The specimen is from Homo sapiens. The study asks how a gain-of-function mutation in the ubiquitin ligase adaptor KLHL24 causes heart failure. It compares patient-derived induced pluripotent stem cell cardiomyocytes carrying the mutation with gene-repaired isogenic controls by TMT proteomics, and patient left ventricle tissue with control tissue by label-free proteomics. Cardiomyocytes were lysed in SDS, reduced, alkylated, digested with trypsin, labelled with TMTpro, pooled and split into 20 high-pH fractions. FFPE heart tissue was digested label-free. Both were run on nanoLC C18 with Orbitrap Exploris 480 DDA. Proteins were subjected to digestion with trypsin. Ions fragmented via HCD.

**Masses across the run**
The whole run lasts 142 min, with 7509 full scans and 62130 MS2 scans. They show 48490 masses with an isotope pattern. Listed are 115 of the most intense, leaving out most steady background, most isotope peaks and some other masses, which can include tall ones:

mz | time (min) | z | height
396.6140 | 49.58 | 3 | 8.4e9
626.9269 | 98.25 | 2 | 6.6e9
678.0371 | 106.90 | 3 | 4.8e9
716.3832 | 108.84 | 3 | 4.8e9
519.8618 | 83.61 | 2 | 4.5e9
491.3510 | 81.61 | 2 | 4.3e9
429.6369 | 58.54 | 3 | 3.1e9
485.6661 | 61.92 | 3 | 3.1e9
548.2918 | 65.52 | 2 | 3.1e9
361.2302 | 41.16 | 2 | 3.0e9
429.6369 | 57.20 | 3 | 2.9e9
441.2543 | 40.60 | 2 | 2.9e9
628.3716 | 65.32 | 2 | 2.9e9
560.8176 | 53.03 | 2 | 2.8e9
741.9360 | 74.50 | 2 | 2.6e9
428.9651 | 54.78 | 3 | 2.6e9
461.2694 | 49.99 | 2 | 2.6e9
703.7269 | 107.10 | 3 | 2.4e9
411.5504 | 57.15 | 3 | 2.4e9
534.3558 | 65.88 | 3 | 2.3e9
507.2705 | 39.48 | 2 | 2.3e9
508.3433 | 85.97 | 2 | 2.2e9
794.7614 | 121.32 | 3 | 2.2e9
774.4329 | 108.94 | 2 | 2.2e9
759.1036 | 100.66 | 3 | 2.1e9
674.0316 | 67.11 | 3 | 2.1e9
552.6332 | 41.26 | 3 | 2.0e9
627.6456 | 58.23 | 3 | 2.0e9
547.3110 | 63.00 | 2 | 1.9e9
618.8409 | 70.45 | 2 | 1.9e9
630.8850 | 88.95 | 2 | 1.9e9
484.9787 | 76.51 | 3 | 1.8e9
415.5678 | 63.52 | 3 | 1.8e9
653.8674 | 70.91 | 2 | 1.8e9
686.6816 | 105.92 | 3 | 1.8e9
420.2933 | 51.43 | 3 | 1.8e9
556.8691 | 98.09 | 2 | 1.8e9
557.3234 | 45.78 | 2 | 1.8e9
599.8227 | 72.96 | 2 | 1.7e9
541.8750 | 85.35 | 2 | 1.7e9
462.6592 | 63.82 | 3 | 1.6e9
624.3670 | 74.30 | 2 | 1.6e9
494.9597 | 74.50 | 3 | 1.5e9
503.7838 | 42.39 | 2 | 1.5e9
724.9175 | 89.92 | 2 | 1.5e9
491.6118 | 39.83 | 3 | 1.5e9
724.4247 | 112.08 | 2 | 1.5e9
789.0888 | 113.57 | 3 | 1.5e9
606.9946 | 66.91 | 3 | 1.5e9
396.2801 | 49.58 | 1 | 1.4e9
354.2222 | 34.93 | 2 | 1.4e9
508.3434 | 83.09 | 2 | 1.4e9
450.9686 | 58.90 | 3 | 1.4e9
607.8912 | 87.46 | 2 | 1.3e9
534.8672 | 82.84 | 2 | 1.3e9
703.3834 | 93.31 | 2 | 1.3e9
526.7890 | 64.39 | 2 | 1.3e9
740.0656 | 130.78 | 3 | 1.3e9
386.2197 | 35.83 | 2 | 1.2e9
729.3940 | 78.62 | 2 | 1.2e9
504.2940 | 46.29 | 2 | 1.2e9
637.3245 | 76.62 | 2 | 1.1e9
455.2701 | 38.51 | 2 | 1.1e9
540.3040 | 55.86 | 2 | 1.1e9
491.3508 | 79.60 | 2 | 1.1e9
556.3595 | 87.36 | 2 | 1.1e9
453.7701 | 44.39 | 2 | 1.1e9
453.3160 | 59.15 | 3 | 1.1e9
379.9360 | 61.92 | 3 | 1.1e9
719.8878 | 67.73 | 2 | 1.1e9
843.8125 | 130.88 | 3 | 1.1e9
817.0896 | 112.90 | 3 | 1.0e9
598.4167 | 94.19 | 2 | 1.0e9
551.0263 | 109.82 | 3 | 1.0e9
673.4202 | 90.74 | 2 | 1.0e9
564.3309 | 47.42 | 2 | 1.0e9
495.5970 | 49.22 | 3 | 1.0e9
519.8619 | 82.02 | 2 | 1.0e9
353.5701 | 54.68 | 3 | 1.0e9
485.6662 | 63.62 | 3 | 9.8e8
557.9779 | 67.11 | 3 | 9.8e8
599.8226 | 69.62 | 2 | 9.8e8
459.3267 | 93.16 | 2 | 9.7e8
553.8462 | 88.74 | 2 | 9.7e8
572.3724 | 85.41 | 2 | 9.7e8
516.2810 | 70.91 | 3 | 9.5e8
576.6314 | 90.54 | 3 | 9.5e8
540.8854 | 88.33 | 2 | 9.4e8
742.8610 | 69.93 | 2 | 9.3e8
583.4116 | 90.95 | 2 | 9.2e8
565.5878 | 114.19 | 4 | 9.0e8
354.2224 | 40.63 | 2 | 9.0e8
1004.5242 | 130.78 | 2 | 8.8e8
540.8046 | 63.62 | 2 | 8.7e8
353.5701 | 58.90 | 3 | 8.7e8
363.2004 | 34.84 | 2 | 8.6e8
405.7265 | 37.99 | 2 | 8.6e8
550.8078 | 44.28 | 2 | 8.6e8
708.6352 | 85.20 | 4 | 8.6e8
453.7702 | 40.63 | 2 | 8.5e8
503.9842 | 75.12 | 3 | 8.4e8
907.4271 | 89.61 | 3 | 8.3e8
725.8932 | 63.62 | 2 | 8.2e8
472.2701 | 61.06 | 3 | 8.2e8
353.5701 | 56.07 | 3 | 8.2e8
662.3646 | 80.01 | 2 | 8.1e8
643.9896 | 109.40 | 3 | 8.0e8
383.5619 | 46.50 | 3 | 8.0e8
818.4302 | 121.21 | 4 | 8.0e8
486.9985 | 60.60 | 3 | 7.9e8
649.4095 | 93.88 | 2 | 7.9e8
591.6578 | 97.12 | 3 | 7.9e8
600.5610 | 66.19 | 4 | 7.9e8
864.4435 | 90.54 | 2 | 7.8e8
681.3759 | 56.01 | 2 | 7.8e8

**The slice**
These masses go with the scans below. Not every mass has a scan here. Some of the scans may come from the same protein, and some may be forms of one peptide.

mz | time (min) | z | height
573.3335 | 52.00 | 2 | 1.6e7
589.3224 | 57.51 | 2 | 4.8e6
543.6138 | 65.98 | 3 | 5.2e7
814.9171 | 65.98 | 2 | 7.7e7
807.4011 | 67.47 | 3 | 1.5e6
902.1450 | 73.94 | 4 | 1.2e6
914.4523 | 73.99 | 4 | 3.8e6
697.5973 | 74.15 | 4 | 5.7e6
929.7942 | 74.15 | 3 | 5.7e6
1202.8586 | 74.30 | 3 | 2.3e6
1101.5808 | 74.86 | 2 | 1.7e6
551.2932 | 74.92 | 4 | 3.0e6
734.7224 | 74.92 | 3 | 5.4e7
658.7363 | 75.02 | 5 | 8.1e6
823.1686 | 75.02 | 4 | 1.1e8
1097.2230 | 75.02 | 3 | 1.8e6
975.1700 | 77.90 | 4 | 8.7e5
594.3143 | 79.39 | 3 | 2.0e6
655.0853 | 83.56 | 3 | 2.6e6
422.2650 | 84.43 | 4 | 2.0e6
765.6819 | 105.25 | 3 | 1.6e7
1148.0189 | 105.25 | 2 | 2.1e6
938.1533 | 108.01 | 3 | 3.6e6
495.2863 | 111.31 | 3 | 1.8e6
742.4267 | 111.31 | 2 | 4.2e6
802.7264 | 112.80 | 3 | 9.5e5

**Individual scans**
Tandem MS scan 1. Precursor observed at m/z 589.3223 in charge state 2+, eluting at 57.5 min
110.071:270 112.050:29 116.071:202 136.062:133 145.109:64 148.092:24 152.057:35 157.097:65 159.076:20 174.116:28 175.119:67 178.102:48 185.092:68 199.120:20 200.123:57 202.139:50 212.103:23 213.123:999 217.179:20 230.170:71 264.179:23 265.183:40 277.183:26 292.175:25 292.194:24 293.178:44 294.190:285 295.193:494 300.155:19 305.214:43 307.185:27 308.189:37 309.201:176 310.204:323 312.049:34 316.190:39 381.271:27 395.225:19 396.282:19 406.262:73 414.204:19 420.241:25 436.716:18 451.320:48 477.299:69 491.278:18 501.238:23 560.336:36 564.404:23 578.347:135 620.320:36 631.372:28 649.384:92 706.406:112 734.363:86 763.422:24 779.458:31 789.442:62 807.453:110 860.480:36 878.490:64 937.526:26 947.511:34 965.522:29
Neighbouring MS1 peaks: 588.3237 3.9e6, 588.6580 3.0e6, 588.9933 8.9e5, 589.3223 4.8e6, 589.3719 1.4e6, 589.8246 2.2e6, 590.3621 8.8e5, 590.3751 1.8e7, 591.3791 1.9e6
Fragment annotation:
| m/z | ion |
|---|---|
| 116.071 | y1 |
| 213.123 | y2 |
| 300.155 | y3 |
| 406.262 | b1 |
| 477.299 | b2 |
| 578.347 | b3 |
| 649.384 | b4 |
| 706.406 | b5 |
| 807.453 | b6 |
| 878.490 | b7 |
| 965.522 | b8 |
| 560.336 | b3-H2O |
| 631.372 | b4-H2O |
| 789.442 | b6-H2O |
| 860.480 | b7-H2O |
| 947.511 | b8-H2O |
| 779.458 | a6 |
| 937.526 | a8 |
| 305.214 | whole tag |
Best hit: [TMTpro]-TATAGTASPP (confident, 99%)
Source protein: Monoglyceride lipase (MGLL, Q99685)

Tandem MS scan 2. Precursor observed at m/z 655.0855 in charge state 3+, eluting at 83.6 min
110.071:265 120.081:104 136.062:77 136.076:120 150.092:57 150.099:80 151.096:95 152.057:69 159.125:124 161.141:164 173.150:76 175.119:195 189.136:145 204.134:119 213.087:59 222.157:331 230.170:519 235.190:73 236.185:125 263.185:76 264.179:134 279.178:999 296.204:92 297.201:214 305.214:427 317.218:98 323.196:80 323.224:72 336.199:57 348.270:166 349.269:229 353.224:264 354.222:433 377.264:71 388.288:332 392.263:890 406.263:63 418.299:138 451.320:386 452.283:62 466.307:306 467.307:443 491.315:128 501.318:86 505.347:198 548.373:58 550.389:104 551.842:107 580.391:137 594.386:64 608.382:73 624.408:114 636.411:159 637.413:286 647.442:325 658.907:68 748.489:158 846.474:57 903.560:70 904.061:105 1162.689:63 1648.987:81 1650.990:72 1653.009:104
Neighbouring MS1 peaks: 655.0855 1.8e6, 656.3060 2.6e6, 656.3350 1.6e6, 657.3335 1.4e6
Fragment annotation:
| m/z | ion |
|---|---|
| 451.320 | y1 |
| 550.389 | y2 |
| 647.442 | y3 |
| 748.489 | y4 |
| 406.263 | b1 |
| 501.318 | b3++ |
| 551.842 | b4++ |
| 608.382 | b5++ |
| 658.907 | b6++ |
| 136.076 | imm Y |
| 305.214 | whole tag |
Best hit: [TMTpro]-TK[TMTpro]YTITPVK[TMTpro] (fairly confident, 90%)
Source protein: Large ribosomal subunit protein uL2m (MRPL2, Q5T653)

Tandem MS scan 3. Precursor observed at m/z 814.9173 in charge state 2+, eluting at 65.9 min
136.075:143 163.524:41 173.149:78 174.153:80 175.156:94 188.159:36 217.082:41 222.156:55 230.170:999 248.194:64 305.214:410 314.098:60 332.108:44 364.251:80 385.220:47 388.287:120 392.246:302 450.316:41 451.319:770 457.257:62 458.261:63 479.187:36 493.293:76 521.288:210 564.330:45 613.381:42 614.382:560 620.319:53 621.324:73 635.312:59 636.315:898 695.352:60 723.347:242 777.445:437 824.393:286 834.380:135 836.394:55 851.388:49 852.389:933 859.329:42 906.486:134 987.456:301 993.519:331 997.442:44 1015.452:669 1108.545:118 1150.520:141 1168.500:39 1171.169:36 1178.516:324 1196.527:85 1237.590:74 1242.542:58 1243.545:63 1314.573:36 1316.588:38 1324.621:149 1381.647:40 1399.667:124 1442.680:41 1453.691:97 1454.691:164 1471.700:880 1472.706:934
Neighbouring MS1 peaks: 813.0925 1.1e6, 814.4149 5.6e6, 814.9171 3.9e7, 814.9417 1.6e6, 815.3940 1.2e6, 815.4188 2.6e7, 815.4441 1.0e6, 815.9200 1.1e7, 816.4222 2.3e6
Fragment annotation:
| m/z | ion |
|---|---|
| 451.319 | y1 |
| 614.382 | y2 |
| 777.445 | y3 |
| 906.486 | y4 |
| 993.519 | y5 |
| 1108.545 | y6 |
| 1237.590 | y7 |
| 392.246 | b1 |
| 521.288 | b2 |
| 636.315 | b3 |
| 723.347 | b4 |
| 852.389 | b5 |
| 1015.452 | b6 |
| 1178.516 | b7 |
| 834.380 | b5-H2O |
| 997.442 | b6-H2O |
| 364.251 | a1 |
| 493.293 | a2 |
| 695.352 | a4 |
| 824.393 | a5 |
| 987.456 | a6 |
| 1150.520 | a7 |
| 217.082 | int(SE) |
| 314.098 | int(EDS-H2O) |
| 332.108 | int(EDS) |
| 136.075 | imm Y |
| 305.214 | whole tag |
Best hit: [TMTpro]-SEDSEYYK[TMTpro] (confident, 99%)
Source protein: Calsequestrin-2 (CASQ2, O14958)

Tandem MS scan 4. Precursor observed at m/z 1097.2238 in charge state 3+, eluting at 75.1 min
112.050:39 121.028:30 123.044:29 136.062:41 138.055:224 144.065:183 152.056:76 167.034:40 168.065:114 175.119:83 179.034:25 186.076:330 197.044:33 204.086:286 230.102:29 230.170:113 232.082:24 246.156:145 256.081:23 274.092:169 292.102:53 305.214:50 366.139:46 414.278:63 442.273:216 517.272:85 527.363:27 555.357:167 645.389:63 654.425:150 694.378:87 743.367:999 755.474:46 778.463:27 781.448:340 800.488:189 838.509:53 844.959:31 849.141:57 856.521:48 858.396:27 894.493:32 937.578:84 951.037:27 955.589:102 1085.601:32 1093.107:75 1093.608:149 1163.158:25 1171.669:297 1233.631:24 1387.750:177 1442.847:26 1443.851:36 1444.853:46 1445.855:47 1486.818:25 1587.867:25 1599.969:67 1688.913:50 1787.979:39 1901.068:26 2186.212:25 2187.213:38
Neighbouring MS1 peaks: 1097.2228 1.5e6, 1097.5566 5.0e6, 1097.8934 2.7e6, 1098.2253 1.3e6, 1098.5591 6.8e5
Fragment annotation:
| m/z | ion |
|---|---|
| 175.119 | y1 |
| 246.156 | y2 |
| 517.272 | y5 |
| 743.367 | y7 |
| 858.396 | y8 |
| 1387.750 | y10 |
| 694.378 | y10++ |
| 1486.818 | y11 |
| 1587.867 | y12 |
| 1688.913 | y13 |
| 844.959 | y13++ |
| 1787.979 | y14 |
| 894.493 | y14++ |
| 1901.068 | y15 |
| 951.037 | y15++ |
| 442.273 | b1 |
| 555.357 | b2 |
| 654.425 | b3 |
| 755.474 | b4 |
| 856.521 | b5 |
| 955.589 | b6 |
| 1599.969 | b9 |
| 800.488 | b9++ |
| 838.509 | b5-H2O |
| 937.578 | b6-H2O |
| 414.278 | a1 |
| 527.363 | a2 |
| 138.055 | oxonium HexNAc fragment |
| 144.065 | oxonium HexNAc fragment |
| 168.065 | oxonium HexNAc-2H2O |
| 186.076 | oxonium HexNAc-H2O |
| 204.086 | oxonium HexNAc |
| 274.092 | oxonium NeuAc-H2O |
| 292.102 | oxonium NeuAc |
| 366.139 | oxonium HexHexNAc |
| 781.448 | Y0+++ |
| 849.141 | Y1+++ |
| 1171.669 | Y0++ |
| 645.389 | int(PK[TMTpro]D) |
| 305.214 | whole tag |
Best hit: [TMTpro]-HLVTTVPK[TMTpro]DPEAAEAR plus O-linked sugar of composition HexNAc1Hex1NeuAc2 (+947.323 Da), site not determined (fairly confident, 90%)
Source protein: Versican core protein (VCAN, P13611)

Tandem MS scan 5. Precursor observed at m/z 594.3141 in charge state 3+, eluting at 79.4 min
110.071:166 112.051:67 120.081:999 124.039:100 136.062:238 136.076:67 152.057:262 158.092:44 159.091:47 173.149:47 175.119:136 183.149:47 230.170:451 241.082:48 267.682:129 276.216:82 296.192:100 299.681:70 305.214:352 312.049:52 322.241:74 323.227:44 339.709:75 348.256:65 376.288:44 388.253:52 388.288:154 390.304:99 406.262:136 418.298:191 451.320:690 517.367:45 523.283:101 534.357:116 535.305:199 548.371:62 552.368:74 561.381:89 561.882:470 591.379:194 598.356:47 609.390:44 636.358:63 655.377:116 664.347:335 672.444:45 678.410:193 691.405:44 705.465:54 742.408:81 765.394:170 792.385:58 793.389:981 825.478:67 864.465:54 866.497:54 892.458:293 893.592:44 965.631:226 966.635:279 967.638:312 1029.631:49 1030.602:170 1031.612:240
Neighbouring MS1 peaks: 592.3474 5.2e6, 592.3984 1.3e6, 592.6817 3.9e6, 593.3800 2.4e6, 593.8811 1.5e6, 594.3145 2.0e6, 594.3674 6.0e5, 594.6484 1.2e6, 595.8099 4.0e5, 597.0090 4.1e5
Fragment annotation:
| m/z | ion |
|---|---|
| 451.320 | y1 |
| 598.356 | y2 |
| 299.681 | y2++ |
| 655.377 | y3 |
| 742.408 | y4 |
| 406.262 | b1 |
| 535.305 | b2 |
| 664.347 | b3 |
| 793.389 | b4 |
| 892.458 | b5 |
| 534.357 | y2-CH4SO |
| 267.682 | y2-CH4SO++ |
| 591.379 | y3-CH4SO |
| 678.410 | y4-CH4SO |
| 825.478 | y5-CH4SO |
| 636.358 | a3 |
| 765.394 | a4 |
| 864.465 | a5 |
| 120.081 | imm F |
| 305.214 | whole tag |
Best hit: [TMTpro]-TEEEVFSGM[Oxidation]K[TMTpro] (confident, 99%)
Source protein: Versican core protein (VCAN, P13611)

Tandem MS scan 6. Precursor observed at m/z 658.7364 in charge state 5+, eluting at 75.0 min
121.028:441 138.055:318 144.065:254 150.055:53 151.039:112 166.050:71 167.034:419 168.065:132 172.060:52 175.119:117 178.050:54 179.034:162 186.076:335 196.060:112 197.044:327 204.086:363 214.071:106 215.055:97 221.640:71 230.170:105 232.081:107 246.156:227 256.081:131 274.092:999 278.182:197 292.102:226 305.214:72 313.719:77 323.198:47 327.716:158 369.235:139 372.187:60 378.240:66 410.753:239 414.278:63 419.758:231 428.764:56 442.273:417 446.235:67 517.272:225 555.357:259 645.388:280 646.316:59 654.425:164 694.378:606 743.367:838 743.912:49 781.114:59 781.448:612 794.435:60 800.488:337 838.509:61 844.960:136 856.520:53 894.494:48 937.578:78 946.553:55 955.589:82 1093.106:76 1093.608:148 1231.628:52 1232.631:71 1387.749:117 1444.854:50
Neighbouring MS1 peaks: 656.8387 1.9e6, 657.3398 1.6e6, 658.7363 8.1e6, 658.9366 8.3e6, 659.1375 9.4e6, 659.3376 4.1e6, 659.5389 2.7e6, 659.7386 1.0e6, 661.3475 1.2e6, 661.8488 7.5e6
Fragment annotation:
| m/z | ion |
|---|---|
| 175.119 | y1 |
| 246.156 | y2 |
| 446.235 | y4 |
| 517.272 | y5 |
| 646.316 | y6 |
| 743.367 | y7 |
| 372.187 | y7++ |
| 1387.749 | y10 |
| 694.378 | y10++ |
| 743.912 | y11++ |
| 794.435 | y12++ |
| 844.960 | y13++ |
| 894.494 | y14++ |
| 442.273 | b1 |
| 221.640 | b1++ |
| 555.357 | b2 |
| 278.182 | b2++ |
| 654.425 | b3 |
| 327.716 | b3++ |
| 378.240 | b4++ |
| 856.520 | b5 |
| 428.764 | b5++ |
| 955.589 | b6 |
| 800.488 | b9++ |
| 369.235 | b4-H2O++ |
| 838.509 | b5-H2O |
| 419.758 | b5-H2O++ |
| 937.578 | b6-H2O |
| 414.278 | a1 |
| 138.055 | oxonium HexNAc fragment |
| 144.065 | oxonium HexNAc fragment |
| 168.065 | oxonium HexNAc-2H2O |
| 186.076 | oxonium HexNAc-H2O |
| 204.086 | oxonium HexNAc |
| 274.092 | oxonium NeuAc-H2O |
| 292.102 | oxonium NeuAc |
| 781.448 | Y0+++ |
| 645.388 | int(PK[TMTpro]D) |
| 305.214 | whole tag |
Best hit: [TMTpro]-HLVTTVPK[TMTpro]DPEAAEAR and O-linked sugar of composition HexNAc1Hex1NeuAc2 (+947.323 Da), position not fixed by the fragments (fairly confident, 90%)
Source protein: Versican core protein (VCAN, P13611)

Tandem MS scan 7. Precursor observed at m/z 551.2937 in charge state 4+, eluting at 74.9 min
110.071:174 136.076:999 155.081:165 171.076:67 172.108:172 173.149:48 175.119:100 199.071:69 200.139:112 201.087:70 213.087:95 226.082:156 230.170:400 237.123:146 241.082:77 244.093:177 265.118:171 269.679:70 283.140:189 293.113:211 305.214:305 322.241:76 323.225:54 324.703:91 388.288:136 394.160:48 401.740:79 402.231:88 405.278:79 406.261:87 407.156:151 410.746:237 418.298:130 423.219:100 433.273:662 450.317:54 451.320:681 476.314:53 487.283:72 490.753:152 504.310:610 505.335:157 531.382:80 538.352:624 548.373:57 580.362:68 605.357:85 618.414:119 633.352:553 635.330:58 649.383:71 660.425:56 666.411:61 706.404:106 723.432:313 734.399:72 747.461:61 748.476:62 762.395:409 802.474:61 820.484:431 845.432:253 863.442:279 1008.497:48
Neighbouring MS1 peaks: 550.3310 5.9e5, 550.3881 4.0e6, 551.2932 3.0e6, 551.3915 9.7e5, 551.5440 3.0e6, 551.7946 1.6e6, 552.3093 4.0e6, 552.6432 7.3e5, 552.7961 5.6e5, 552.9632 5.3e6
Fragment annotation:
| m/z | ion |
|---|---|
| 451.320 | y1 |
| 538.352 | y2 |
| 269.679 | y2++ |
| 666.411 | y3 |
| 723.432 | y4 |
| 820.484 | y5 |
| 410.746 | y5++ |
| 433.273 | b1 |
| 504.310 | b2 |
| 633.352 | b3 |
| 762.395 | b4 |
| 863.442 | b5 |
| 649.383 | y3-NH3 |
| 324.703 | y3-H2O++ |
| 706.404 | y4-NH3 |
| 802.474 | y5-H2O |
| 401.740 | y5-H2O++ |
| 402.231 | y5-NH3++ |
| 487.283 | b2-NH3 |
| 845.432 | b5-H2O |
| 1008.497 | b6-H2O |
| 405.278 | a1 |
| 476.314 | a2 |
| 605.357 | a3 |
| 734.399 | a4 |
| 155.081 | int(PG) |
| 201.087 | int(AE) |
| 226.082 | int(EN-H2O) |
| 237.123 | int(TY-CO) |
| 244.093 | int(EN) |
| 265.118 | int(TY) |
| 283.140 | int(PGQ) |
| 293.113 | int(YE) |
| 394.160 | int(ETY) |
| 407.156 | int(YEN) |
| 136.076 | imm Y |
| 305.214 | whole tag |
Best hit: [TMTpro]-QAEETYENIPGQSK[TMTpro] (confident, 99%)
Source protein: Importin-5 (IPO5, O00410)

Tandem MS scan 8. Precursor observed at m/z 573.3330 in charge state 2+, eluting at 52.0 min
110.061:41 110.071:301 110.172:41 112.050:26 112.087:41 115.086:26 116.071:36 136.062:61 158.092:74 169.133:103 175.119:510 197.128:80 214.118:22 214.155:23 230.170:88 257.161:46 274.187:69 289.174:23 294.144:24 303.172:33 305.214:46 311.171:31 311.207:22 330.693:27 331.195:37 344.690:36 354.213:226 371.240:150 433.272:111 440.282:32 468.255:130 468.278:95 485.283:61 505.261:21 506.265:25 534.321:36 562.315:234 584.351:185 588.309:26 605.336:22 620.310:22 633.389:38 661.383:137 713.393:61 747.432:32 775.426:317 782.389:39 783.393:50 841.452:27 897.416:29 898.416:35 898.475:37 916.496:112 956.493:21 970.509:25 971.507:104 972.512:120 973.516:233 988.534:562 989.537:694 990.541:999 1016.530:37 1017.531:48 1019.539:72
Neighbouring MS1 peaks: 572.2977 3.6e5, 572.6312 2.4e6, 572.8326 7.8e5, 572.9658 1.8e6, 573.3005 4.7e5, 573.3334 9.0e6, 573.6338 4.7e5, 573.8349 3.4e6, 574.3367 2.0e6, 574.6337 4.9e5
Fragment annotation:
| m/z | ion |
|---|---|
| 175.119 | y1 |
| 274.187 | y2 |
| 371.240 | y3 |
| 485.283 | y4 |
| 584.351 | y5 |
| 713.393 | y6 |
| 433.272 | b1 |
| 562.315 | b2 |
| 661.383 | b3 |
| 775.426 | b4 |
| 158.092 | y1-NH3 |
| 257.161 | y2-NH3 |
| 354.213 | y3-NH3 |
| 468.255 | y4-NH3 |
| 534.321 | a2 |
| 633.389 | a3 |
| 747.432 | a4 |
| 311.171 | int(VNP) |
| 112.087 | imm R-NH3 |
| 305.214 | whole tag |
Best hit: [TMTpro]-QEVNPVR (confident, 99%)
Source protein: Versican core protein (VCAN, P13611)

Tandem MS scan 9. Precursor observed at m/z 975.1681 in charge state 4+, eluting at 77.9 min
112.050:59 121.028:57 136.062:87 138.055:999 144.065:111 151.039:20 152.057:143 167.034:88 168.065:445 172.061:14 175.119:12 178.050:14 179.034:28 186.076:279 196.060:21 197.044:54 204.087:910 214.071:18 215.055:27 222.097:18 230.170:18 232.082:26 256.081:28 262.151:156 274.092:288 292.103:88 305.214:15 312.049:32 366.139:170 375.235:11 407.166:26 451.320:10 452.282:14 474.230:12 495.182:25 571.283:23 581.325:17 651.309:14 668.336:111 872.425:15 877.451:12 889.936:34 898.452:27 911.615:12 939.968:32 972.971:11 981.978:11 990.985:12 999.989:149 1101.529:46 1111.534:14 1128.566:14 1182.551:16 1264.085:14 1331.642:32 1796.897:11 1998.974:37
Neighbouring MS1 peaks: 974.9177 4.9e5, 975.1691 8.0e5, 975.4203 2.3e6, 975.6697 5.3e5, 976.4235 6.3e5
Fragment annotation:
| m/z | ion |
|---|---|
| 175.119 | y1 |
| 262.151 | y2 |
| 474.230 | y4 |
| 571.283 | y5 |
| 668.336 | y6 |
| 872.425 | y8 |
| 1101.529 | y10 |
| 452.282 | b1 |
| 581.325 | b2 |
| 1128.566 | b7 |
| 651.309 | y6-NH3 |
| 1111.534 | b7-NH3 |
| 138.055 | oxonium HexNAc fragment |
| 144.065 | oxonium HexNAc fragment |
| 168.065 | oxonium HexNAc-2H2O |
| 186.076 | oxonium HexNAc-H2O |
| 204.087 | oxonium HexNAc |
| 366.139 | oxonium HexHexNAc |
| 898.452 | Y0++ |
| 999.989 | Y1++ |
| 1182.551 | Y3++ |
| 1998.974 | Y1 |
| 305.214 | whole tag |
Best hit: [TMTpro]-FENQTGFPPPDSR plus an N-glycan near 2102 Da; its composition is open (fairly confident, 90%)
Source protein: Versican core protein (VCAN, P13611)

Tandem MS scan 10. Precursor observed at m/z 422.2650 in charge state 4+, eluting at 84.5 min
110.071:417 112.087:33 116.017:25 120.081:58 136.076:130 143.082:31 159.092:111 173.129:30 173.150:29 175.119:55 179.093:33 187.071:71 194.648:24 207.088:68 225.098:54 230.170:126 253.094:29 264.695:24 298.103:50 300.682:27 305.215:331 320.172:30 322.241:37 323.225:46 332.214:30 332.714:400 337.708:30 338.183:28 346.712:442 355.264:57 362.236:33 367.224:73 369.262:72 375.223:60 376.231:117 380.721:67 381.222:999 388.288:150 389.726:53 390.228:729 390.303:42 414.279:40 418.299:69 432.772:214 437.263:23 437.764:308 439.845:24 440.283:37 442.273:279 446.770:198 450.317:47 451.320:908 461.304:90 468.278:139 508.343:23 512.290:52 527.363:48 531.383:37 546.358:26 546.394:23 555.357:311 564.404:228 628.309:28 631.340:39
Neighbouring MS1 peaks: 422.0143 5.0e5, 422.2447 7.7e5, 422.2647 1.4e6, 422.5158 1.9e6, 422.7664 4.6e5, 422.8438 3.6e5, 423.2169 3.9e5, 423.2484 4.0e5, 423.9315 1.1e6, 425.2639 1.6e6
Fragment annotation:
| m/z | ion |
|---|---|
| 451.320 | y1 |
| 564.404 | y2 |
| 442.273 | b1 |
| 555.357 | b2 |
| 346.712 | b3++ |
| 390.228 | b4++ |
| 446.770 | b5++ |
| 512.290 | b6++ |
| 546.394 | y2-H2O |
| 337.708 | b3-H2O++ |
| 381.222 | b4-H2O++ |
| 437.764 | b5-H2O++ |
| 414.279 | a1 |
| 527.363 | a2 |
| 207.088 | int(HS-H2O) |
| 225.098 | int(HS) |
| 320.172 | int(LHS-H2O) |
| 338.183 | int(LHS) |
| 110.071 | imm H |
| 305.215 | whole tag |
Best hit: [TMTpro]-HLHSIMVLK[TMTpro] (confident, 99%)
Source protein: Importin-5 (IPO5, O00410)

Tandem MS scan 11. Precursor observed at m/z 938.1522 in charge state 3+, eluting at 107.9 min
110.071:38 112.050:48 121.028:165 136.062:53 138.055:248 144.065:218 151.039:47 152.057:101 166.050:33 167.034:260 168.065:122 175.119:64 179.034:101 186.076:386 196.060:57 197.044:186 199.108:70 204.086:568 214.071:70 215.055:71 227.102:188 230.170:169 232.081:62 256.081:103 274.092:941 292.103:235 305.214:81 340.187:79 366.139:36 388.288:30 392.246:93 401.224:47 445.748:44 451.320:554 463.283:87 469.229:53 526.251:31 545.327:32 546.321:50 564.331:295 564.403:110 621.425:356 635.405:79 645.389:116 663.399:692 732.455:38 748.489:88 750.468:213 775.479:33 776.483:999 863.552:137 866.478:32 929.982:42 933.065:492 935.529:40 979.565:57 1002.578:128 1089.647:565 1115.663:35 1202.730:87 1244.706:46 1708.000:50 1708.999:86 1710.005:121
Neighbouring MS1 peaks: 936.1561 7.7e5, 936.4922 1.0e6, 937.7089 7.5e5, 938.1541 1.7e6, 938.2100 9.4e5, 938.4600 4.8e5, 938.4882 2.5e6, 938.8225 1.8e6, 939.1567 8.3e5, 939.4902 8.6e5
Fragment annotation:
| m/z | ion |
|---|---|
| 451.320 | y1 |
| 564.403 | y2 |
| 621.425 | y3 |
| 750.468 | y4 |
| 863.552 | y5 |
| 1089.647 | y7 |
| 545.327 | y7++ |
| 1202.730 | y8 |
| 392.246 | b1 |
| 463.283 | b2 |
| 564.331 | b3 |
| 663.399 | b4 |
| 776.483 | b5 |
| 1002.578 | b7 |
| 1115.663 | b8 |
| 1244.706 | b9 |
| 732.455 | y4-H2O |
| 546.321 | b3-H2O |
| 645.389 | b4-H2O |
| 635.405 | a4 |
| 748.489 | a5 |
| 138.055 | oxonium HexNAc fragment |
| 144.065 | oxonium HexNAc fragment |
| 168.065 | oxonium HexNAc-2H2O |
| 186.076 | oxonium HexNAc-H2O |
| 204.086 | oxonium HexNAc |
| 274.092 | oxonium NeuAc-H2O |
| 292.103 | oxonium NeuAc |
| 366.139 | oxonium HexHexNAc |
| 933.065 | Y0++ |
| 199.108 | int(PE-CO) |
| 227.102 | int(PE) |
| 340.187 | int(IPE) |
| 469.229 | int(PEIE) |
| 526.251 | int(PEIEG) |
| 305.214 | whole tag |
Best hit: [TMTpro]-SATVIPEIEGIK[TMTpro], carrying O-linked sugar of composition HexNAc1Hex1NeuAc2 (+947.323 Da) at an undetermined site (fairly confident, 90%)
Source protein: Versican core protein (VCAN, P13611)

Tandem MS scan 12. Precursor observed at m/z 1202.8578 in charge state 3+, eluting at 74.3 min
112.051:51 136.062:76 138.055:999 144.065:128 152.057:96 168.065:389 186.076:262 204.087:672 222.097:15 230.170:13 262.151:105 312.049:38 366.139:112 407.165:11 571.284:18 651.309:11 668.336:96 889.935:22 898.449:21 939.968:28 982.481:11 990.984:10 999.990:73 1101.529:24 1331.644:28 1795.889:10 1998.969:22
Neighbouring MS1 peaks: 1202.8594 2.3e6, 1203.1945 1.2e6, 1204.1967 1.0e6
Fragment annotation:
| m/z | ion |
|---|---|
| 262.151 | y2 |
| 571.284 | y5 |
| 668.336 | y6 |
| 1101.529 | y10 |
| 651.309 | y6-NH3 |
| 138.055 | oxonium HexNAc fragment |
| 144.065 | oxonium HexNAc fragment |
| 168.065 | oxonium HexNAc-2H2O |
| 186.076 | oxonium HexNAc-H2O |
| 204.087 | oxonium HexNAc |
| 366.139 | oxonium HexHexNAc |
| 898.449 | Y0++ |
| 999.990 | Y1++ |
| 1795.889 | Y0 |
| 1998.969 | Y1 |
Best hit: [TMTpro]-FENQTGFPPPDSR carrying about 1810 Da of N-glycan of unsettled composition, taking the precursor as the M+1 isotope peak (fairly confident, 90%)
Source protein: Versican core protein (VCAN, P13611)

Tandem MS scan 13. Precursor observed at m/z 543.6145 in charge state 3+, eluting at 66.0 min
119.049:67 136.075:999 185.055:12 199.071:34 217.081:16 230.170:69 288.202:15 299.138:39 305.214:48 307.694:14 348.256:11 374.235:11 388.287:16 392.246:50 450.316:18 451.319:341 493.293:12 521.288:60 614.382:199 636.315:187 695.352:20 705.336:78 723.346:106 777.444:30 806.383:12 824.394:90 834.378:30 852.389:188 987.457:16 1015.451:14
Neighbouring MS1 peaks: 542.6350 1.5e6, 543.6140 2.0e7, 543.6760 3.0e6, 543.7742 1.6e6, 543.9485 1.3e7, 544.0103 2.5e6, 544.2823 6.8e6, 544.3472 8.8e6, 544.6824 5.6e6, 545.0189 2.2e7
The same neutral mass as scan 3, at another charge and at about the same time. The peaks in common include scan 3's b2, b3, b4, b5, b6, y1, y2 and y3.
Fragment annotation:
| m/z | ion |
|---|---|
| 451.319 | y1 |
| 614.382 | y2 |
| 307.694 | y2++ |
| 777.444 | y3 |
| 392.246 | b1 |
| 521.288 | b2 |
| 636.315 | b3 |
| 723.346 | b4 |
| 852.389 | b5 |
| 1015.451 | b6 |
| 705.336 | b4-H2O |
| 834.378 | b5-H2O |
| 493.293 | a2 |
| 695.352 | a4 |
| 824.394 | a5 |
| 987.457 | a6 |
| 199.071 | int(SE-H2O) |
| 217.081 | int(SE) |
| 136.075 | imm Y |
| 305.214 | whole tag |
Best hit: [TMTpro]-SEDSEYYK[TMTpro] (confident, 99%)
Source protein: Calsequestrin-2 (CASQ2, O14958)

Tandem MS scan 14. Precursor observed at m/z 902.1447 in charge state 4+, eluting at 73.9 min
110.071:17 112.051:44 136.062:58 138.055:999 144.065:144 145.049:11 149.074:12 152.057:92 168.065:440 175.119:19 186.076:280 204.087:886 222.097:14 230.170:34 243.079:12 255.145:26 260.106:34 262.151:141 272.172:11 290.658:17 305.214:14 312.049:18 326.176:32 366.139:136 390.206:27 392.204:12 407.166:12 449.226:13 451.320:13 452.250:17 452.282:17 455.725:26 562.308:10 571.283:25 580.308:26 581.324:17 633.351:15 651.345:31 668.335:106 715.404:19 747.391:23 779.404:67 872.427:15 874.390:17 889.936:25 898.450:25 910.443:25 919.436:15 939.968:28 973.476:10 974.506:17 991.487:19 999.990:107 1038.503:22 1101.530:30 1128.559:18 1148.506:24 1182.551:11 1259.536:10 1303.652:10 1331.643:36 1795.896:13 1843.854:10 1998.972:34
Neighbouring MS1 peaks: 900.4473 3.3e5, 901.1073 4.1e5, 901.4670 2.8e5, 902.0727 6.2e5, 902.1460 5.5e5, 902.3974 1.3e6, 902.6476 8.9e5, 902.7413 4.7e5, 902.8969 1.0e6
Fragment annotation:
| m/z | ion |
|---|---|
| 175.119 | y1 |
| 262.151 | y2 |
| 571.283 | y5 |
| 668.335 | y6 |
| 872.427 | y8 |
| 973.476 | y9 |
| 1101.530 | y10 |
| 452.282 | b1 |
| 581.324 | b2 |
| 1128.559 | b7 |
| 138.055 | oxonium HexNAc fragment |
| 144.065 | oxonium HexNAc fragment |
| 168.065 | oxonium HexNAc-2H2O |
| 186.076 | oxonium HexNAc-H2O |
| 204.087 | oxonium HexNAc |
| 366.139 | oxonium HexHexNAc |
| 898.450 | Y0++ |
| 999.990 | Y1++ |
| 1182.551 | Y3++ |
| 1795.896 | Y0 |
| 1998.972 | Y1 |
| 305.214 | whole tag |
Best hit: [TMTpro]-FENQTGFPPPDSR with an N-glycan of about 1810 Da, composition not settled (fairly confident, 90%)
Source protein: Versican core protein (VCAN, P13611)

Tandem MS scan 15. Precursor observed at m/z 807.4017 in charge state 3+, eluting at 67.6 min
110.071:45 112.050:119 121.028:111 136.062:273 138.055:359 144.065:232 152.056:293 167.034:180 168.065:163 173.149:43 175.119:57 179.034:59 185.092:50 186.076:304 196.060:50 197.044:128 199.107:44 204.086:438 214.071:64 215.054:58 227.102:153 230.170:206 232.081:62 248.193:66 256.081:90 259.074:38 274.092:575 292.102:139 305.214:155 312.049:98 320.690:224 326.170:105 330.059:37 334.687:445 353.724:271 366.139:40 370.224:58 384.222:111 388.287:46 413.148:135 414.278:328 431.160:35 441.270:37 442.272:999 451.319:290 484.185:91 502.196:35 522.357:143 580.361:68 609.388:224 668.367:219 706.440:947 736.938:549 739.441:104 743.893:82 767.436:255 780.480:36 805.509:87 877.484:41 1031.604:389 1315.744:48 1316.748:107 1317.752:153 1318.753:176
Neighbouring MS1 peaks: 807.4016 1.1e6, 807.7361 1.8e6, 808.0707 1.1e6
Fragment annotation:
| m/z | ion |
|---|---|
| 451.319 | y1 |
| 522.357 | y2 |
| 609.388 | y3 |
| 706.440 | y4 |
| 353.724 | y4++ |
| 805.509 | y5 |
| 1031.604 | y7 |
| 442.272 | b1 |
| 668.367 | b3 |
| 334.687 | b3++ |
| 767.436 | b4 |
| 384.222 | b4++ |
| 414.278 | a1 |
| 739.441 | a4 |
| 138.055 | oxonium HexNAc fragment |
| 144.065 | oxonium HexNAc fragment |
| 168.065 | oxonium HexNAc-2H2O |
| 186.076 | oxonium HexNAc-H2O |
| 204.086 | oxonium HexNAc |
| 274.092 | oxonium NeuAc-H2O |
| 292.102 | oxonium NeuAc |
| 366.139 | oxonium HexHexNAc |
| 736.938 | Y0++ |
| 185.092 | int(PS) |
| 199.107 | int(PE-CO) |
| 227.102 | int(PE) |
| 326.170 | int(PEV) |
| 110.071 | imm H |
| 305.214 | whole tag |
Best hit: [TMTpro]-HPEVPS[Glycan:O-HexNAc1Hex1NeuAc2]AK[TMTpro] (fairly confident, 90%)
Source protein: Versican core protein (VCAN, P13611)

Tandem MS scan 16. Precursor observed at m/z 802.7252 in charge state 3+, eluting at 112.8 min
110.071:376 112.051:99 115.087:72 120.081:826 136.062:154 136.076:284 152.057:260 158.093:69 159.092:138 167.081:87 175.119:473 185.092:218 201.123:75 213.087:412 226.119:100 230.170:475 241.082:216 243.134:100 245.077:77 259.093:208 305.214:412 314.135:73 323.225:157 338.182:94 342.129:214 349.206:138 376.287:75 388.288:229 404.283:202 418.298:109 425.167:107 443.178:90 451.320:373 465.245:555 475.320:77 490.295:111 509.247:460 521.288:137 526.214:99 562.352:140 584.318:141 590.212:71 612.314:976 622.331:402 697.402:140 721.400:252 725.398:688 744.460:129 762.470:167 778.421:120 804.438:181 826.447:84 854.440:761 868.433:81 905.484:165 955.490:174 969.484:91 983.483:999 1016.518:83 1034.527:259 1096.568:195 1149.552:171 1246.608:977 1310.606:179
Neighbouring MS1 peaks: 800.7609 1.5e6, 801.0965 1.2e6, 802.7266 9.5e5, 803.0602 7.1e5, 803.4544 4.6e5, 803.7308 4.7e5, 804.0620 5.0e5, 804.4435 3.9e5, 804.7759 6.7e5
Fragment annotation:
| m/z | ion |
|---|---|
| 175.119 | y1 |
| 338.182 | y2 |
| 509.247 | y4 |
| 622.331 | y5 |
| 721.400 | y6 |
| 868.433 | y7 |
| 969.484 | y8 |
| 1310.606 | y11 |
| 465.245 | b1 |
| 612.314 | b2 |
| 725.398 | b3 |
| 854.440 | b4 |
| 983.483 | b5 |
| 1096.568 | b6 |
| 158.093 | y1-NH3 |
| 804.438 | y7-CH4SO |
| 905.484 | y8-CH4SO |
| 1034.527 | y9-CH4SO |
| 1149.552 | y10-CH4SO |
| 1246.608 | y11-CH4SO |
| 584.318 | a2 |
| 697.402 | a3 |
| 826.447 | a4 |
| 955.490 | a5 |
| 185.092 | int(PD-CO) |
| 213.087 | int(PD) |
| 241.082 | int(EE-H2O) |
| 243.134 | int(IE) |
| 245.077 | int(DE) |
| 259.093 | int(EE) |
| 342.129 | int(PDE) |
| 443.178 | int(PDET) |
| 590.212 | int(PDETM[Oxidation]) |
| 120.081 | imm F |
| 136.076 | imm Y |
| 305.214 | whole tag |
Best hit: [TMTpro]-C[Carbamidomethyl]FIEEIPDETM[Oxidation]VIGNYR (confident, 99%)
Source protein: Transmembrane emp24 domain-containing protein 4 (TMED4, Q7Z7H5) (or a close relative)

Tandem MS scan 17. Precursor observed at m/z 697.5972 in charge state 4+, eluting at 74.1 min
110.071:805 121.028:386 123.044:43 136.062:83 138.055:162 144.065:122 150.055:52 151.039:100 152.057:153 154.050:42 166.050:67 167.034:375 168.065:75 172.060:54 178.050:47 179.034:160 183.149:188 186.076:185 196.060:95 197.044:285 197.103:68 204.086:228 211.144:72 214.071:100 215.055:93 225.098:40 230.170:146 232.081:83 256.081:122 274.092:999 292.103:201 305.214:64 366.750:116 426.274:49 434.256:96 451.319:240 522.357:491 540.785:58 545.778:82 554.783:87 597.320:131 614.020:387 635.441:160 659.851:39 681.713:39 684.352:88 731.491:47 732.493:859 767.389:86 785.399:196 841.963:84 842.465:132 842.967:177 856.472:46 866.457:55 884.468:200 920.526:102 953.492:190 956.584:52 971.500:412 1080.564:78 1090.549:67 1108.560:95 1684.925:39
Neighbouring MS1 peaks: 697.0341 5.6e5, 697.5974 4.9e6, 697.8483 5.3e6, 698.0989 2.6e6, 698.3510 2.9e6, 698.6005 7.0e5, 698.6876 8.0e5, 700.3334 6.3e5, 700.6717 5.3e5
Fragment annotation:
| m/z | ion |
|---|---|
| 451.319 | y1 |
| 522.357 | y2 |
| 635.441 | y3 |
| 732.493 | y4 |
| 366.750 | y4++ |
| 956.584 | y6 |
| 434.256 | b1 |
| 597.320 | b2 |
| 684.352 | b3 |
| 785.399 | b4 |
| 884.468 | b5 |
| 971.500 | b6 |
| 1108.560 | b7 |
| 554.783 | b7++ |
| 659.851 | b9++ |
| 767.389 | b4-H2O |
| 866.457 | b5-H2O |
| 953.492 | b6-H2O |
| 1090.549 | b7-H2O |
| 545.778 | b7-H2O++ |
| 856.472 | a5 |
| 1080.564 | a7 |
| 138.055 | oxonium HexNAc fragment |
| 144.065 | oxonium HexNAc fragment |
| 168.065 | oxonium HexNAc-2H2O |
| 186.076 | oxonium HexNAc-H2O |
| 204.086 | oxonium HexNAc |
| 274.092 | oxonium NeuAc-H2O |
| 292.103 | oxonium NeuAc |
| 614.020 | Y0+++ |
| 681.713 | Y1+++ |
| 920.526 | Y0++ |
| 183.149 | int(PI-CO) |
| 197.103 | int(SH-CO) |
| 211.144 | int(PI) |
| 225.098 | int(SH) |
| 110.071 | imm H |
| 305.214 | whole tag |
Best hit: [TMTpro]-EYSTVSHPIAK[TMTpro] + O-linked sugar of composition HexNAc1Hex1NeuAc2 (+947.323 Da) (site open) (fairly confident, 90%)
Source protein: Versican core protein (VCAN, P13611)

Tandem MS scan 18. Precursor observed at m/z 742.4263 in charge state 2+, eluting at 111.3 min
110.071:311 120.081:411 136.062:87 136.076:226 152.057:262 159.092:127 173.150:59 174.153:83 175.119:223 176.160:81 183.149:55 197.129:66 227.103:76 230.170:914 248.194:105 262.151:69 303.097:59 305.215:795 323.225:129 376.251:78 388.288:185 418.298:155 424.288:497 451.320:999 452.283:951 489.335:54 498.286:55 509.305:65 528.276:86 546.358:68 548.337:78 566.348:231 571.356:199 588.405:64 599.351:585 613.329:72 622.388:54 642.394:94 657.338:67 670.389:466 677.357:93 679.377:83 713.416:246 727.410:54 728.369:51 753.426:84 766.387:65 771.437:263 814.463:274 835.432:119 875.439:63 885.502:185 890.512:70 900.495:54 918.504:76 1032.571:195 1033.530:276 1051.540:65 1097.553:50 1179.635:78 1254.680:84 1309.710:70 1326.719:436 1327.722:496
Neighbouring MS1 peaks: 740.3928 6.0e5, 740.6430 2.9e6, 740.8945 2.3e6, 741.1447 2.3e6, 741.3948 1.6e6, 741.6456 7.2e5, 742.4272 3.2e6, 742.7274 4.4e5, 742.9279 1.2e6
Fragment annotation:
| m/z | ion |
|---|---|
| 451.320 | y1 |
| 566.348 | y2 |
| 713.416 | y3 |
| 814.463 | y4 |
| 885.502 | y5 |
| 1032.571 | y6 |
| 452.283 | b1 |
| 599.351 | b2 |
| 670.389 | b3 |
| 771.437 | b4 |
| 918.504 | b5 |
| 1033.530 | b6 |
| 548.337 | y2-H2O |
| 753.426 | b4-H2O |
| 900.495 | b5-H2O |
| 424.288 | a1 |
| 571.356 | a2 |
| 642.394 | a3 |
| 890.512 | a5 |
| 120.081 | imm F |
| 305.215 | whole tag |
Best hit: [TMTpro]-FFATFDK[TMTpro] (confident, 99%)
Source protein: Calsequestrin-2 (CASQ2, O14958)

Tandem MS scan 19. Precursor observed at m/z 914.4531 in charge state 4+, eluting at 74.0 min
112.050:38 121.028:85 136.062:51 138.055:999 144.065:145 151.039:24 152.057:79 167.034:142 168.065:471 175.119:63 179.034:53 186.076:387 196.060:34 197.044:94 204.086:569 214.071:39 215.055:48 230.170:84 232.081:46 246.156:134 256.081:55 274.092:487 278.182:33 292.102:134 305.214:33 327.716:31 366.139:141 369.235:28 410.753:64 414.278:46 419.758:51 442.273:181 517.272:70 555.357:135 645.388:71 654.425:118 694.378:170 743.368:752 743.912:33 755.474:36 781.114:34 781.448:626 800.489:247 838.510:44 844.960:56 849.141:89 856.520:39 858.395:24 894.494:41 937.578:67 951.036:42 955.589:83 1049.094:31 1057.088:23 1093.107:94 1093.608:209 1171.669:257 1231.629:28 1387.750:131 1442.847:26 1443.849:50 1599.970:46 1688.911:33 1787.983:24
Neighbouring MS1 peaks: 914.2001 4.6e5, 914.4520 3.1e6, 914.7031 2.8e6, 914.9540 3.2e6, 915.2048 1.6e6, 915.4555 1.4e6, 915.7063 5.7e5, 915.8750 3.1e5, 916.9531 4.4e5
Fragment annotation:
| m/z | ion |
|---|---|
| 175.119 | y1 |
| 246.156 | y2 |
| 517.272 | y5 |
| 743.368 | y7 |
| 858.395 | y8 |
| 1387.750 | y10 |
| 694.378 | y10++ |
| 743.912 | y11++ |
| 1688.911 | y13 |
| 844.960 | y13++ |
| 1787.983 | y14 |
| 894.494 | y14++ |
| 951.036 | y15++ |
| 442.273 | b1 |
| 555.357 | b2 |
| 278.182 | b2++ |
| 654.425 | b3 |
| 327.716 | b3++ |
| 755.474 | b4 |
| 856.520 | b5 |
| 955.589 | b6 |
| 1599.970 | b9 |
| 800.489 | b9++ |
| 1049.094 | b14++ |
| 369.235 | b4-H2O++ |
| 838.510 | b5-H2O |
| 419.758 | b5-H2O++ |
| 937.578 | b6-H2O |
| 414.278 | a1 |
| 138.055 | oxonium HexNAc fragment |
| 144.065 | oxonium HexNAc fragment |
| 168.065 | oxonium HexNAc-2H2O |
| 186.076 | oxonium HexNAc-H2O |
| 204.086 | oxonium HexNAc |
| 274.092 | oxonium NeuAc-H2O |
| 292.102 | oxonium NeuAc |
| 366.139 | oxonium HexHexNAc |
| 781.448 | Y0+++ |
| 849.141 | Y1+++ |
| 1171.669 | Y0++ |
| 645.388 | int(PK[TMTpro]D) |
| 305.214 | whole tag |
Best hit: [TMTpro]-HLVTTVPK[TMTpro]DPEAAEAR with O-linked sugar of composition HexNAc2Hex2NeuAc2 (+1312.455 Da) (unlocalised) (fairly confident, 90%)
Source protein: Versican core protein (VCAN, P13611)

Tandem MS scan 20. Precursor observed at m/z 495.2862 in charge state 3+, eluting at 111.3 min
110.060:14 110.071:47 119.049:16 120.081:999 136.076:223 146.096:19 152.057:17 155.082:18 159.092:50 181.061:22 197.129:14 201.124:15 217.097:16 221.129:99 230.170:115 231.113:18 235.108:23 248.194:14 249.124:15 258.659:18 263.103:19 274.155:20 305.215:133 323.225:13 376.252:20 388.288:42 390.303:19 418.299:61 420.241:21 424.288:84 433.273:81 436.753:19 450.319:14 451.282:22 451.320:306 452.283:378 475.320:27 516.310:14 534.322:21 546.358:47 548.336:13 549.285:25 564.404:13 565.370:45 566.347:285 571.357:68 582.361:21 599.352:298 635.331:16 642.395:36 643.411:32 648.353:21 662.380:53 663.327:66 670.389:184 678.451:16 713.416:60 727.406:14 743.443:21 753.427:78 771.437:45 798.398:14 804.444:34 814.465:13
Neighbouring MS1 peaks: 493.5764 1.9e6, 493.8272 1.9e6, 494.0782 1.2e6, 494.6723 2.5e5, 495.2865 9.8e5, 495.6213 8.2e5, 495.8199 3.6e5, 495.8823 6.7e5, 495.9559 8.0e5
The same neutral mass as scan 18, at another charge and at about the same time. Shared peaks include that scan's b1, b2, b3, b4, y1, y2, y3 and y4.
Fragment annotation:
| m/z | ion |
|---|---|
| 451.320 | y1 |
| 566.347 | y2 |
| 713.416 | y3 |
| 814.465 | y4 |
| 452.283 | b1 |
| 599.352 | b2 |
| 670.389 | b3 |
| 771.437 | b4 |
| 548.336 | y2-H2O |
| 753.427 | b4-H2O |
| 424.288 | a1 |
| 571.357 | a2 |
| 642.395 | a3 |
| 743.443 | a4 |
| 221.129 | int(TF-CO) |
| 231.113 | int(TF-H2O) |
| 235.108 | int(FD-CO) |
| 249.124 | int(TF) |
| 263.103 | int(FD) |
| 120.081 | imm F |
| 305.215 | whole tag |
Best hit: [TMTpro]-FFATFDK[TMTpro] (confident, 99%)
Source protein: Calsequestrin-2 (CASQ2, O14958)

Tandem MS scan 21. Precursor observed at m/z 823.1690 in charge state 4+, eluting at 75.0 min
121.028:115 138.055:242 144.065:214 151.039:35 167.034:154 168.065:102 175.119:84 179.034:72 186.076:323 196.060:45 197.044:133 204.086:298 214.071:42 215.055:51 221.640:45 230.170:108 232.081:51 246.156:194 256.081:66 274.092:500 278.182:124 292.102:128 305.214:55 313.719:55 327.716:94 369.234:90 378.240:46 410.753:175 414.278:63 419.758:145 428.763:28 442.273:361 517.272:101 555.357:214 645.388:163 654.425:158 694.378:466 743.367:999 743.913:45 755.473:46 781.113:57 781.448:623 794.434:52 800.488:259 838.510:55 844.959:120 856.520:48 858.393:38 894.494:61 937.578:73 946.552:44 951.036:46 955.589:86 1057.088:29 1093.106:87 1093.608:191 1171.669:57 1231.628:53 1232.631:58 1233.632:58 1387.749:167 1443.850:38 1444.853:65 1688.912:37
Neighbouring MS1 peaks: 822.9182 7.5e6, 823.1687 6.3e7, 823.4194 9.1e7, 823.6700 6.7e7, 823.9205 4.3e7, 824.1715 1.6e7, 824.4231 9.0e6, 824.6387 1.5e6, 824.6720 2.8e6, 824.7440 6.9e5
Fragment annotation:
| m/z | ion |
|---|---|
| 175.119 | y1 |
| 246.156 | y2 |
| 517.272 | y5 |
| 743.367 | y7 |
| 858.393 | y8 |
| 1387.749 | y10 |
| 694.378 | y10++ |
| 743.913 | y11++ |
| 794.434 | y12++ |
| 1688.912 | y13 |
| 844.959 | y13++ |
| 894.494 | y14++ |
| 951.036 | y15++ |
| 442.273 | b1 |
| 221.640 | b1++ |
| 555.357 | b2 |
| 278.182 | b2++ |
| 654.425 | b3 |
| 327.716 | b3++ |
| 755.473 | b4 |
| 378.240 | b4++ |
| 856.520 | b5 |
| 428.763 | b5++ |
| 955.589 | b6 |
| 800.488 | b9++ |
| 369.234 | b4-H2O++ |
| 838.510 | b5-H2O |
| 419.758 | b5-H2O++ |
| 937.578 | b6-H2O |
| 414.278 | a1 |
| 138.055 | oxonium HexNAc fragment |
| 144.065 | oxonium HexNAc fragment |
| 168.065 | oxonium HexNAc-2H2O |
| 186.076 | oxonium HexNAc-H2O |
| 204.086 | oxonium HexNAc |
| 274.092 | oxonium NeuAc-H2O |
| 292.102 | oxonium NeuAc |
| 781.448 | Y0+++ |
| 1171.669 | Y0++ |
| 645.388 | int(PK[TMTpro]D) |
| 305.214 | whole tag |
Best hit: [TMTpro]-HLVTTVPK[TMTpro]DPEAAEAR, carrying O-linked sugar of composition HexNAc1Hex1NeuAc2 (+947.323 Da) at an undetermined site (fairly confident, 90%)
Source protein: Versican core protein (VCAN, P13611)

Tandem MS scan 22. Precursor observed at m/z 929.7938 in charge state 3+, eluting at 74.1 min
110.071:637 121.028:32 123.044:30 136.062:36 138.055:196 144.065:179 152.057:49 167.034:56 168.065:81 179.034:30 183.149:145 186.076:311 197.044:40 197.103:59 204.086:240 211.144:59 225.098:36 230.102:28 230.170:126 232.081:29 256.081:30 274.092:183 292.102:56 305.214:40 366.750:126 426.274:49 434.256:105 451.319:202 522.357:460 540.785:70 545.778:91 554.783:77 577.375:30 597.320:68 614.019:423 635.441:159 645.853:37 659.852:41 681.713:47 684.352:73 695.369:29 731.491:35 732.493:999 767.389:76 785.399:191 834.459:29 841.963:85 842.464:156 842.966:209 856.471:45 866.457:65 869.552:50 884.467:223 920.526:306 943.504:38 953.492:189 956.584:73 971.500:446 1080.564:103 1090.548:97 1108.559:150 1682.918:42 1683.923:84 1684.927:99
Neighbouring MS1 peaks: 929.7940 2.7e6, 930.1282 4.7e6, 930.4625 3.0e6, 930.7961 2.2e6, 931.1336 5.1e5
Fragment annotation:
| m/z | ion |
|---|---|
| 451.319 | y1 |
| 522.357 | y2 |
| 635.441 | y3 |
| 732.493 | y4 |
| 366.750 | y4++ |
| 869.552 | y5 |
| 956.584 | y6 |
| 434.256 | b1 |
| 597.320 | b2 |
| 684.352 | b3 |
| 785.399 | b4 |
| 884.467 | b5 |
| 971.500 | b6 |
| 1108.559 | b7 |
| 554.783 | b7++ |
| 659.852 | b9++ |
| 695.369 | b10++ |
| 767.389 | b4-H2O |
| 866.457 | b5-H2O |
| 953.492 | b6-H2O |
| 1090.548 | b7-H2O |
| 545.778 | b7-H2O++ |
| 856.471 | a5 |
| 943.504 | a6 |
| 1080.564 | a7 |
| 138.055 | oxonium HexNAc fragment |
| 144.065 | oxonium HexNAc fragment |
| 168.065 | oxonium HexNAc-2H2O |
| 186.076 | oxonium HexNAc-H2O |
| 204.086 | oxonium HexNAc |
| 274.092 | oxonium NeuAc-H2O |
| 292.102 | oxonium NeuAc |
| 614.019 | Y0+++ |
| 681.713 | Y1+++ |
| 920.526 | Y0++ |
| 183.149 | int(PI-CO) |
| 197.103 | int(SH-CO) |
| 211.144 | int(PI) |
| 225.098 | int(SH) |
| 110.071 | imm H |
| 305.214 | whole tag |
Best hit: [TMTpro]-EYSTVSHPIAK[TMTpro] with O-linked sugar of composition HexNAc1Hex1NeuAc2 (+947.323 Da); the site is not settled (fairly confident, 90%)
Source protein: Versican core protein (VCAN, P13611)

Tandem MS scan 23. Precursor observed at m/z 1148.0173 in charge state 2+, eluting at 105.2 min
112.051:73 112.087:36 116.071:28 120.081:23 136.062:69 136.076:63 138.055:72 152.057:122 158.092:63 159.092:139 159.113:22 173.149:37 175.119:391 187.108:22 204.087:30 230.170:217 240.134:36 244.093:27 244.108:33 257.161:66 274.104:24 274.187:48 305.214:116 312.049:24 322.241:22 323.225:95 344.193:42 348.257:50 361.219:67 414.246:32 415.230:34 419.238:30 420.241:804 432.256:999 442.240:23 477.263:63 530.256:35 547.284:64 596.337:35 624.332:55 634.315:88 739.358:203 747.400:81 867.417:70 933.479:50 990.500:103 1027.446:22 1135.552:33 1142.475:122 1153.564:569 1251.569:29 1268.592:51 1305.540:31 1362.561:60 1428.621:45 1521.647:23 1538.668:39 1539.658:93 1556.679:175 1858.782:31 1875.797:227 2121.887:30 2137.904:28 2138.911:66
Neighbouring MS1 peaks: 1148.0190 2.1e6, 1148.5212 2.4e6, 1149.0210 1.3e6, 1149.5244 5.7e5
Fragment annotation:
| m/z | ion |
|---|---|
| 175.119 | y1 |
| 274.187 | y2 |
| 361.219 | y3 |
| 432.256 | y4 |
| 547.284 | y5 |
| 634.315 | y6 |
| 747.400 | y7 |
| 933.479 | y8 |
| 990.500 | y9 |
| 1153.564 | y10 |
| 1268.592 | y11 |
| 1428.621 | y12 |
| 1556.679 | y13 |
| 1875.797 | y16 |
| 420.241 | b1 |
| 477.263 | b2 |
| 624.332 | b3 |
| 739.358 | b4 |
| 867.417 | b5 |
| 1027.446 | b6 |
| 1142.475 | b7 |
| 1305.540 | b8 |
| 1362.561 | b9 |
| 158.092 | y1-NH3 |
| 257.161 | y2-NH3 |
| 344.193 | y3-NH3 |
| 414.246 | y4-H2O |
| 415.230 | y4-NH3 |
| 530.256 | y5-NH3 |
| 1135.552 | y10-H2O |
| 1251.569 | y11-NH3 |
| 1538.668 | y13-H2O |
| 1539.658 | y13-NH3 |
| 1858.782 | y16-NH3 |
| 596.337 | a3 |
| 159.113 | int(SV-CO) |
| 187.108 | int(SV) |
| 244.093 | int(DQ) |
| 244.108 | int(GW) |
| 274.104 | int(SDA) |
| 112.087 | imm R-NH3 |
| 120.081 | imm F |
| 136.076 | imm Y |
| 159.092 | imm W |
| 305.214 | whole tag |
Best hit: [TMTpro]-N[Deamidated]GFDQC[Carbamidomethyl]DYGWLSDASVR (confident, 99%)
Source protein: Versican core protein (VCAN, P13611)

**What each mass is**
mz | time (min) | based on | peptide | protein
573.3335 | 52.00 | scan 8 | [TMTpro]-QEVNPVR | VCAN
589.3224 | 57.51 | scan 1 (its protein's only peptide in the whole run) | [TMTpro]-TATAGTASPP | MGLL (rests on one peptide)
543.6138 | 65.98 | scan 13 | [TMTpro]-SEDSEYYK[TMTpro] | CASQ2
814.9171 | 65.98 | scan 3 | [TMTpro]-SEDSEYYK[TMTpro] | CASQ2
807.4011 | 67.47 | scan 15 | [TMTpro]-HPEVPS[Glycan:O-HexNAc1Hex1NeuAc2]AK[TMTpro] | VCAN
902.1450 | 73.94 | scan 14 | [TMTpro]-FENQTGFPPPDSR plus an N-glycan near 1810 Da; its composition is open | VCAN
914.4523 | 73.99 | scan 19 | [TMTpro]-HLVTTVPK[TMTpro]DPEAAEAR + O-linked sugar of composition HexNAc2Hex2NeuAc2 (+1312.455 Da) (site open) | VCAN
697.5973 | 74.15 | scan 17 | [TMTpro]-EYSTVSHPIAK[TMTpro] with O-linked sugar of composition HexNAc1Hex1NeuAc2 (+947.323 Da) (unlocalised) | VCAN
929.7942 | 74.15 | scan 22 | [TMTpro]-EYSTVSHPIAK[TMTpro] with O-linked sugar of composition HexNAc1Hex1NeuAc2 (+947.323 Da); the site is not settled | VCAN
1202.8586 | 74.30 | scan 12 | [TMTpro]-FENQTGFPPPDSR carrying about 1810 Da of N-glycan of unsettled composition, taking the precursor as the M+1 isotope peak | VCAN
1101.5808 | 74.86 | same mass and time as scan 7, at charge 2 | [TMTpro]-QAEETYENIPGQSK[TMTpro] | IPO5
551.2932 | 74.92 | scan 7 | [TMTpro]-QAEETYENIPGQSK[TMTpro] | IPO5
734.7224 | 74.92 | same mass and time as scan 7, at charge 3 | [TMTpro]-QAEETYENIPGQSK[TMTpro] | IPO5
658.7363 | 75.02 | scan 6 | [TMTpro]-HLVTTVPK[TMTpro]DPEAAEAR with O-linked sugar of composition HexNAc1Hex1NeuAc2 (+947.323 Da); the site is not settled | VCAN
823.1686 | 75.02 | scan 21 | [TMTpro]-HLVTTVPK[TMTpro]DPEAAEAR + O-linked sugar of composition HexNAc1Hex1NeuAc2 (+947.323 Da) (site open) | VCAN
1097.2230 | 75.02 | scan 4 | [TMTpro]-HLVTTVPK[TMTpro]DPEAAEAR, carrying O-linked sugar of composition HexNAc1Hex1NeuAc2 (+947.323 Da) at an undetermined site | VCAN
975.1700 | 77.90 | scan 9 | [TMTpro]-FENQTGFPPPDSR with an N-glycan of about 2102 Da, composition not settled | VCAN
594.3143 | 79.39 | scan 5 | [TMTpro]-TEEEVFSGM[Oxidation]K[TMTpro] | VCAN
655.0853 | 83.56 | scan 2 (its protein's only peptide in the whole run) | [TMTpro]-TK[TMTpro]YTITPVK[TMTpro] | MRPL2 (rests on one peptide)
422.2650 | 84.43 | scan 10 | [TMTpro]-HLHSIMVLK[TMTpro] | IPO5
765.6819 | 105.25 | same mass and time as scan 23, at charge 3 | [TMTpro]-N[Deamidated]GFDQC[Carbamidomethyl]DYGWLSDASVR | VCAN
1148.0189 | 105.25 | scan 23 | [TMTpro]-N[Deamidated]GFDQC[Carbamidomethyl]DYGWLSDASVR | VCAN
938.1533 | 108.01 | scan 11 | [TMTpro]-SATVIPEIEGIK[TMTpro] and O-linked sugar of composition HexNAc1Hex1NeuAc2 (+947.323 Da), position not fixed by the fragments | VCAN
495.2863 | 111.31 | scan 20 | [TMTpro]-FFATFDK[TMTpro] | CASQ2
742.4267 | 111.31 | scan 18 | [TMTpro]-FFATFDK[TMTpro] | CASQ2
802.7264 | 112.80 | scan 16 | [TMTpro]-C[Carbamidomethyl]FIEEIPDETM[Oxidation]VIGNYR | TMED4 (or a close relative)

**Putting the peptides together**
- Scans 3, 13, 18 and 20: 2 peptides of Calsequestrin-2 (CASQ2, O14958). These scans cover residues 173-180 and 195-201 of its 399 residues.
- Scans 4, 5, 6, 8, 9, 11, 12, 14, 15, 17, 19, 21, 22 and 23: 8 peptides of Versican core protein (VCAN, P13611). These scans cover residues 289-305, 328-340, 716-725, 1415-1430, 1940-1950, 2101-2107, 2468-2475 and 2699-2710 of its 3396 residues.
- Scans 7 and 10: 2 peptides of Importin-5 (IPO5, O00410). These scans cover residues 28-41 and 488-496 of its 1097 residues.